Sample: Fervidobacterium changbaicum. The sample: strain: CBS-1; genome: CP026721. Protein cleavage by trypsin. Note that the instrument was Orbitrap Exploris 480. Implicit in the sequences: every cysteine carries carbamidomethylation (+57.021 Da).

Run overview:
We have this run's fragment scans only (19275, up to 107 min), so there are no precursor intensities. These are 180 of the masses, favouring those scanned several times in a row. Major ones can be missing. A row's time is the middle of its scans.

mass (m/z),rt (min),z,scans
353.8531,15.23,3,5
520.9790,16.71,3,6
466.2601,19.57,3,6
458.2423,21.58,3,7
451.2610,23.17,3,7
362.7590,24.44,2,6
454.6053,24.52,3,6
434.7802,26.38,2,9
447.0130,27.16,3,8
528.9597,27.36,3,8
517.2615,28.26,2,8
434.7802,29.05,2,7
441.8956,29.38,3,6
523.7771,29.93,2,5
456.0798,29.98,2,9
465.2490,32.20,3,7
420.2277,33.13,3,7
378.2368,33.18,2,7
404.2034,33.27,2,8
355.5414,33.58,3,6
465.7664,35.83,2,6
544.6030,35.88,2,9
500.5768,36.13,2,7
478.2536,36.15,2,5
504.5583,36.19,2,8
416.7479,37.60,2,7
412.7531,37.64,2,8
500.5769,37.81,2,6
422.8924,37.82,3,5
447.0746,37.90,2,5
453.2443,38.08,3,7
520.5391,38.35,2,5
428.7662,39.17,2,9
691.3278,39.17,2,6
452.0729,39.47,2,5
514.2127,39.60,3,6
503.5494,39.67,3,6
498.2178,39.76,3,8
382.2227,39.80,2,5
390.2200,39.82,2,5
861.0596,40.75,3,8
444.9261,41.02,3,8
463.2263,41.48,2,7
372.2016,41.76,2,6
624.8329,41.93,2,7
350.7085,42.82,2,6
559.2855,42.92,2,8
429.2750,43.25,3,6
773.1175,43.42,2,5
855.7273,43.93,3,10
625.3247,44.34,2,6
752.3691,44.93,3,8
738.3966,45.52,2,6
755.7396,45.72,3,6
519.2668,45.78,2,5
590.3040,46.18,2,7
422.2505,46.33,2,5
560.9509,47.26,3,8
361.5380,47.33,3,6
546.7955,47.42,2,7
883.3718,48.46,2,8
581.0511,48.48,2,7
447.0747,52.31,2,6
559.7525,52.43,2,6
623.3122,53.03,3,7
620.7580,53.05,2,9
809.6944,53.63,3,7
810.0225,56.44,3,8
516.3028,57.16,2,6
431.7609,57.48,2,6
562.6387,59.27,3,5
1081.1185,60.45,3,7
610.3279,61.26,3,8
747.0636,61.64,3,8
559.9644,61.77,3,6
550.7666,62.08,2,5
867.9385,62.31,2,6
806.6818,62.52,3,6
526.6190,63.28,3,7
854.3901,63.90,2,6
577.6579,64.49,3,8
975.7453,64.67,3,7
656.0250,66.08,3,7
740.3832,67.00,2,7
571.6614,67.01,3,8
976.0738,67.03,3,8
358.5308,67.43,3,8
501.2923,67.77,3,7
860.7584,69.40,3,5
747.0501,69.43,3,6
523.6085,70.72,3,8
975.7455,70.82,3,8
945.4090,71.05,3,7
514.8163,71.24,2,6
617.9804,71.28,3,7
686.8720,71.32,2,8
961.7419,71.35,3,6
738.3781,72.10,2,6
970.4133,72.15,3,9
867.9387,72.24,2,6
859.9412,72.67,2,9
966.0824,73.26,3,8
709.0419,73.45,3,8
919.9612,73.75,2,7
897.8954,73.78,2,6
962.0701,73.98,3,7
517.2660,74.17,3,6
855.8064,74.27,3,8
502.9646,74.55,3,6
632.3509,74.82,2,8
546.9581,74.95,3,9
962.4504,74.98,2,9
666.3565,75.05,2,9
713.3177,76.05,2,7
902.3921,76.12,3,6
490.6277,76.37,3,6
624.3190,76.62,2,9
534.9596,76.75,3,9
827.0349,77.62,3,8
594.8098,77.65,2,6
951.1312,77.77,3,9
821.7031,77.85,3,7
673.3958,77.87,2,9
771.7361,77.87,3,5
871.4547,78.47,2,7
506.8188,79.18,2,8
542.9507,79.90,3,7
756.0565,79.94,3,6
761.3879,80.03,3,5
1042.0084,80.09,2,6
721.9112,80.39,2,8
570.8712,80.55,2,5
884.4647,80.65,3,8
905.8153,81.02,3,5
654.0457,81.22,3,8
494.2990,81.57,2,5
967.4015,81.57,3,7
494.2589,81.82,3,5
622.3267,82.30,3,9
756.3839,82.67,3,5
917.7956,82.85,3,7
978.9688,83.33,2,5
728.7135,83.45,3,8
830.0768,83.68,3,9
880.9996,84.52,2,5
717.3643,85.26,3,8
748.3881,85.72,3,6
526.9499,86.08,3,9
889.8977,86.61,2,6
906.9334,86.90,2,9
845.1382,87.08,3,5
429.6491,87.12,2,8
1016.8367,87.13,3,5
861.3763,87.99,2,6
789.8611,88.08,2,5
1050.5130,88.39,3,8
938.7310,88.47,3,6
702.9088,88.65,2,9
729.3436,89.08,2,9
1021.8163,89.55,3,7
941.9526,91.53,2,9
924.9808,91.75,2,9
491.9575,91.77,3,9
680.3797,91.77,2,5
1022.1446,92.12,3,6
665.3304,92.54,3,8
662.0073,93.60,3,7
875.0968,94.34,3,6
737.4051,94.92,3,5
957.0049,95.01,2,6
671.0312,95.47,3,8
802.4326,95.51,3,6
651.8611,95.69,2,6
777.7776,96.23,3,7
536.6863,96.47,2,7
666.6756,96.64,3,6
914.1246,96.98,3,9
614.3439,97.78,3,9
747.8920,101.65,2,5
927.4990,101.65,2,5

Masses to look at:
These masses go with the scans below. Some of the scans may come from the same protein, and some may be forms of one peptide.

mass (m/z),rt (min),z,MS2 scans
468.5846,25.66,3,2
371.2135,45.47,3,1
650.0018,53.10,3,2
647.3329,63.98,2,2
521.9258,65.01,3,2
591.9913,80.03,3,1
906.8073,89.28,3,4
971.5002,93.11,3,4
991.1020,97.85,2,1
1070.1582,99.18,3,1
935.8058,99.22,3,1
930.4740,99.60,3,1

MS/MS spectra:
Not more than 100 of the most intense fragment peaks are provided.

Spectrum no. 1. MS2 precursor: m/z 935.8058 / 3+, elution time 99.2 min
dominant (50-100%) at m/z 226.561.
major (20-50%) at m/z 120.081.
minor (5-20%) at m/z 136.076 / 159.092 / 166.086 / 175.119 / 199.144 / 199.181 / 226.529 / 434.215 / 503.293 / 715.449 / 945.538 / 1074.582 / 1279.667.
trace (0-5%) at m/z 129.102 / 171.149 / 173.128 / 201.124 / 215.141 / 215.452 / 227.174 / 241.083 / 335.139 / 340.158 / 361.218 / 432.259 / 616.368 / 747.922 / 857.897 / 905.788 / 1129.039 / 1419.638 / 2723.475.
Putative IDs:
- LLEEIM[Oxidation]QIYTNYGFETEVIAASVR [good]
Ions assigned: 120.081 is imm(F), 136.076 is imm(Y), 503.293 is y5, 1074.582 is y10, 175.119 is y1, 715.449 is y7, 945.538 is y9, 199.181 is a2, 432.259 is y4, 616.368 is y6, 227.174 is b2, 361.218 is y3

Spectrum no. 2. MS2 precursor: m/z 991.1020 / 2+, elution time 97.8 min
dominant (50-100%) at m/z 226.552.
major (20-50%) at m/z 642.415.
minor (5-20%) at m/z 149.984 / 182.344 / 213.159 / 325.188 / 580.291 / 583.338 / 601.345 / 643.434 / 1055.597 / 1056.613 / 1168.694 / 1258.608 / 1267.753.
Putative IDs:
- ILTSSVLVLNGELPLVSVK [tentative]
- ILTSSVLVINGEIPLVSVK [tentative]
These differ only by I and L, which have the same mass.
From: DUF1667 domain-containing protein (CBS1_02300, A0ABX5QQN1)
Ions assigned, taking the likeliest candidate: 642.415 is y6, 1168.694 is y11, 601.345 is b6, 1055.597 is y10, 583.338 is b6-H2O, 1267.753 is y12

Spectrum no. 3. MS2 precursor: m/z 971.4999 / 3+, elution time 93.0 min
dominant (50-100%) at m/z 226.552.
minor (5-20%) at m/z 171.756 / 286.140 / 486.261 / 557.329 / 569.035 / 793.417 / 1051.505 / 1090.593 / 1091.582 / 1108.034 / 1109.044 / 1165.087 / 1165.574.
Putative IDs:
- LSDGLVIIEVEGMHSGANPISGNFSLGAK [tentative]
Ions assigned: 1108.034 is y22²⁺, 1090.593 is y11, 486.261 is b5, 1051.505 is y21²⁺, 286.140 is int. DGL, 793.417 is y8

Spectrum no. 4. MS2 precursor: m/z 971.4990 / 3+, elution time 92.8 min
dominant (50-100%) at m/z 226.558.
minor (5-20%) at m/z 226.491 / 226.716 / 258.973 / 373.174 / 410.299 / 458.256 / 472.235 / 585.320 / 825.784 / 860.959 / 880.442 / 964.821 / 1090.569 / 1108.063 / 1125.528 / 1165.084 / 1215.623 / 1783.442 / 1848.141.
Putative IDs:
- LSDGLVIIEVEGMHSGANPISGNFSLGAK [tentative]
Ions assigned: 1090.569 is y11, 1108.063 is y22²⁺, 585.320 is b6, 458.256 is y5-NH3, 880.442 is y9, 373.174 is b4

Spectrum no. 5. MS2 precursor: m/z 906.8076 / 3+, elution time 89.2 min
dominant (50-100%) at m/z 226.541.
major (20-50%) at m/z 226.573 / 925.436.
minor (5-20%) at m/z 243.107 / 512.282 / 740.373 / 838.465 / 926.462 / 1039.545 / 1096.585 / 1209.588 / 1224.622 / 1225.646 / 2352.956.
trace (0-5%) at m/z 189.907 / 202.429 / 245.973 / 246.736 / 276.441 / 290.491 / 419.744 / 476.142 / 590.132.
Putative IDs:
- NQGVIINVSSVVGLEGNIGQANYSASK [tentative]
Ions assigned: 925.436 is y9, 1209.588 is y12, 838.465 is b8, 243.107 is b2, 512.282 is b5

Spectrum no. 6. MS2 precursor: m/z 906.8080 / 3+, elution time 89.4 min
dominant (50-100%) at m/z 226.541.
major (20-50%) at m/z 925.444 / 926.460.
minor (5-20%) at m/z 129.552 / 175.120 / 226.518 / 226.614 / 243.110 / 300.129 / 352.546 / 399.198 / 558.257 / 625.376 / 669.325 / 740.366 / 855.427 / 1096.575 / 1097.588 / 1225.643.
Putative IDs:
- NQGVIINVSSVVGLEGNIGQANYSASK [good]
Ions assigned: 925.444 is y9, 300.129 is b3, 243.110 is b2, 399.198 is b4, 669.325 is y6, 625.376 is b6, 740.366 is y7

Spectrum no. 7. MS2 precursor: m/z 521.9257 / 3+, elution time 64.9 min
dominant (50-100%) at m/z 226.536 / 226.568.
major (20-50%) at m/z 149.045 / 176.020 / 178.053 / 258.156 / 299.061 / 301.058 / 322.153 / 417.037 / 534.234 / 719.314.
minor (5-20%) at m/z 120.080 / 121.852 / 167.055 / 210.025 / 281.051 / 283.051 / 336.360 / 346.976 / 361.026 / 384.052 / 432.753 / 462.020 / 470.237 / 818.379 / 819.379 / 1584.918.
Putative IDs:
- GYHDVFVVLPDM[Oxidation]R [good]
Ions assigned: 258.156 is y2-CH4SO, 719.314 is b6, 534.234 is y4, 322.153 is y2, 470.237 is y4-CH4SO, 819.379 is b7 isotope, 818.379 is b7, 120.080 is imm(F)

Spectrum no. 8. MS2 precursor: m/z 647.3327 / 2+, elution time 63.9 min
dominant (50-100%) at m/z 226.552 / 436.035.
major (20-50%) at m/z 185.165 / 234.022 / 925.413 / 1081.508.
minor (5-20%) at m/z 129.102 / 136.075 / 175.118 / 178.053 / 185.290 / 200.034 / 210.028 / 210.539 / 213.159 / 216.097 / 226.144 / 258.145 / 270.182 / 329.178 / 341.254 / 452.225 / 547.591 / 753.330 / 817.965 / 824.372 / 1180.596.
Putative IDs:
- IVGVTAWDNYR [firm]
Ions assigned: 1081.508 is y9, 185.165 is a2, 925.413 is y7, 213.159 is b2, 452.225 is y3, 270.182 is b3, 824.372 is y6, 136.075 is imm(Y), 753.330 is y5, 175.118 is y1, 1180.596 is y10, 258.145 is int. GVT

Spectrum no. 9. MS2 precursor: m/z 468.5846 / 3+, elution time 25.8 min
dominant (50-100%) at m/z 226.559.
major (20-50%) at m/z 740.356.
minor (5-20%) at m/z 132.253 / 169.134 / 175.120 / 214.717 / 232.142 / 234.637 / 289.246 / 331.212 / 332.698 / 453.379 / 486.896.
Putative IDs:
- RPEEIDPVHVGR [good]
Ions assigned: 740.356 is b6, 234.637 is y4²⁺, 332.698 is y6²⁺, 331.212 is y3, 232.142 is y2, 175.120 is y1

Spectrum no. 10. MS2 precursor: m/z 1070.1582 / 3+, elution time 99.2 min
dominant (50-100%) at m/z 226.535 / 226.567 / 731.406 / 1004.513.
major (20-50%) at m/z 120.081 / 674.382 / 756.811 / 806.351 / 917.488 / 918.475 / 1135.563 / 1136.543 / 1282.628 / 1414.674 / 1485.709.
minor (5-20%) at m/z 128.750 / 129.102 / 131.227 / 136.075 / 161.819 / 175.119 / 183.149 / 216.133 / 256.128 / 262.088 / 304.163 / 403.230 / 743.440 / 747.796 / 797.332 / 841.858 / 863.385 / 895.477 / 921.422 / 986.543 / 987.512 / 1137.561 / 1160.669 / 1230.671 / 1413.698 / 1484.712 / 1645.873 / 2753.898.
Putative IDs:
- TCNDTVSKETSSSDVIAMFMSWGGTLVER [good]
Ions assigned: 1004.513 is y9, 731.406 is y7, 1135.563 is y10, 917.488 is y8, 1282.628 is y11, 756.811 is b14²⁺, 674.382 is y6, 1485.709 is y13 isotope, 806.351 is b15²⁺, 120.081 is imm(F), 1484.712 is y13, 403.230 is y3, 175.119 is y1, 747.796 is b14-H2O²⁺, 304.163 is y2, 262.088 is b2, 797.332 is b15-H2O²⁺, 216.133 is int. SK

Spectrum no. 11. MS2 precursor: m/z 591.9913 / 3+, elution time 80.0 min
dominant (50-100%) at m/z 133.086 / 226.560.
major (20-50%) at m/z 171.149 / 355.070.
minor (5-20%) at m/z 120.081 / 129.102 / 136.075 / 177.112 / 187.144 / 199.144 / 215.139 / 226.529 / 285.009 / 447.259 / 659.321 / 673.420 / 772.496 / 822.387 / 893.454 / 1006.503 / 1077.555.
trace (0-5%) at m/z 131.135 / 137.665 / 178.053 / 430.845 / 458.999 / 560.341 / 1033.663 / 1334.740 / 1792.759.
Putative IDs:
- TLIAANIALAYAQNGNR [good]
Ions assigned: 187.144 is a2, 215.139 is b2, 822.387 is y7, 136.075 is imm(Y), 1077.555 is y10, 659.321 is y6, 1006.503 is y9

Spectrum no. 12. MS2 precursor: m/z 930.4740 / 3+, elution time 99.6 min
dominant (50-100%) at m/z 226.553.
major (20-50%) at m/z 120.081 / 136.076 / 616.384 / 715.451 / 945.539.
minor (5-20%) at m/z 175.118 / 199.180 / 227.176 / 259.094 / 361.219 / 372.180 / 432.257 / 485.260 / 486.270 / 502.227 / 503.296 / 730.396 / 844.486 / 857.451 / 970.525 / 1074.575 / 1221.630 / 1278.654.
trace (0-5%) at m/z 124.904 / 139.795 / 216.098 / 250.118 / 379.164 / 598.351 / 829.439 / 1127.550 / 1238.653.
Compared with scan 1, the neutral mass is about 16.00 Da lighter. The peaks in common include scan 1's b2, y1, y3, y4, y5, y7, y9 and y10.
Putative IDs:
- LLEEIMQIYTNYGFETEVIAASVR [firm]
Ions assigned: 616.384 is y6, 136.076 is imm(Y), 945.539 is y9, 120.081 is imm(F), 715.451 is y7, 1074.575 is y10, 1278.654 is y12, 503.296 is y5, 844.486 is y8, 970.525 is b8, 199.180 is a2, 857.451 is b7, 432.257 is y4, 227.176 is b2, 1221.630 is y11, 361.219 is y3, 485.260 is b4, 486.270 is y5-NH3, 372.180 is int. LEE, 175.118 is y1, 259.094 is int. EE, 598.351 is b5, 216.098 is int. TN, 379.164 is int. YTN

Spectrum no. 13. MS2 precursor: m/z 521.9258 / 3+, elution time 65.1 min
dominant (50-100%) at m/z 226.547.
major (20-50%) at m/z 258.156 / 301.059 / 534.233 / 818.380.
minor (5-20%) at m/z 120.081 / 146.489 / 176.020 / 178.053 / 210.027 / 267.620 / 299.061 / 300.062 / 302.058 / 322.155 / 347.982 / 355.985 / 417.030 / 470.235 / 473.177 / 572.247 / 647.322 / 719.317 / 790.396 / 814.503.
Same precursor as scan 7 and at about the same time. Recurring here: scan 7's b6, b7, y2 and y4.
Putative IDs:
- GYHDVFVVLPDM[Oxidation]R [firm]
Ions assigned: 534.233 is y4, 818.380 is b7, 258.156 is y2-CH4SO, 120.081 is imm(F), 470.235 is y4-CH4SO, 719.317 is b6, 572.247 is b5, 267.620 is y4²⁺, 322.155 is y2, 647.322 is y5, 473.177 is b4

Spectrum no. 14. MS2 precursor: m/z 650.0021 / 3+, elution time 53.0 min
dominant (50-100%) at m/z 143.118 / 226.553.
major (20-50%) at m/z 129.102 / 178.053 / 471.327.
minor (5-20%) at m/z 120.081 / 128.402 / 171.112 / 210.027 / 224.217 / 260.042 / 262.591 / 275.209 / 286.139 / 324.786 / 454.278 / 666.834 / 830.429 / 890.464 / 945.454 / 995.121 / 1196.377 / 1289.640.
Putative IDs:
- GLDFKVETIDDDEPVKK [good]
Ions assigned: 143.118 is a2, 129.102 is y1-H2O, 471.327 is y4, 945.454 is y8, 171.112 is b2, 890.464 is b8, 830.429 is y7, 275.209 is y2, 286.139 is b3, 120.081 is imm(F)

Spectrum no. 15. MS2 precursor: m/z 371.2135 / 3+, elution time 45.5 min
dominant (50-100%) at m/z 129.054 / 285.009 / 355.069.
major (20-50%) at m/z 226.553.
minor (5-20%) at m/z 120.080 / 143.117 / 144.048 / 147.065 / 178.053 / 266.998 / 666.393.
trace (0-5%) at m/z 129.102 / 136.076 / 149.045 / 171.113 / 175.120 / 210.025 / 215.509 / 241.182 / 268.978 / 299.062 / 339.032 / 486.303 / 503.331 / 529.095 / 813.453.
Putative IDs:
- GLGAFYSIKR [good]
Ions assigned: 143.117 is a2, 120.080 is imm(F), 666.393 is y5, 503.331 is y4, 136.076 is imm(Y), 171.113 is b2, 175.120 is y1, 486.303 is y4-NH3, 813.453 is y6

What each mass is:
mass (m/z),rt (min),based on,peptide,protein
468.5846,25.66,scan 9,RPEEIDPVHVGR,-
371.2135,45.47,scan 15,GLGAFYSIKR,-
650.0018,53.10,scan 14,GLDFKVETIDDDEPVKK,-
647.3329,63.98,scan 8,IVGVTAWDNYR,-
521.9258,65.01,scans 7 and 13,GYHDVFVVLPDM[Oxidation]R,-
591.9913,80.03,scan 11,TLIAANIALAYAQNGNR,-
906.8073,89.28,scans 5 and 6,NQGVIINVSSVVGLEGNIGQANYSASK,-
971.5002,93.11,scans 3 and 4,LSDGLVIIEVEGMHSGANPISGNFSLGAK (uncertain),-
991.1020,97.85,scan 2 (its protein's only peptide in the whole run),ILTSSVLVLNGELPLVSVK (I or L uncertain),DUF1667 domain-containing protein (A0ABX5QQN1) (rests on one peptide)
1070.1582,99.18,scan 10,TCNDTVSKETSSSDVIAMFMSWGGTLVER,-
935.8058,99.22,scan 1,LLEEIM[Oxidation]QIYTNYGFETEVIAASVR,-
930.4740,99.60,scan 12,LLEEIMQIYTNYGFETEVIAASVR,-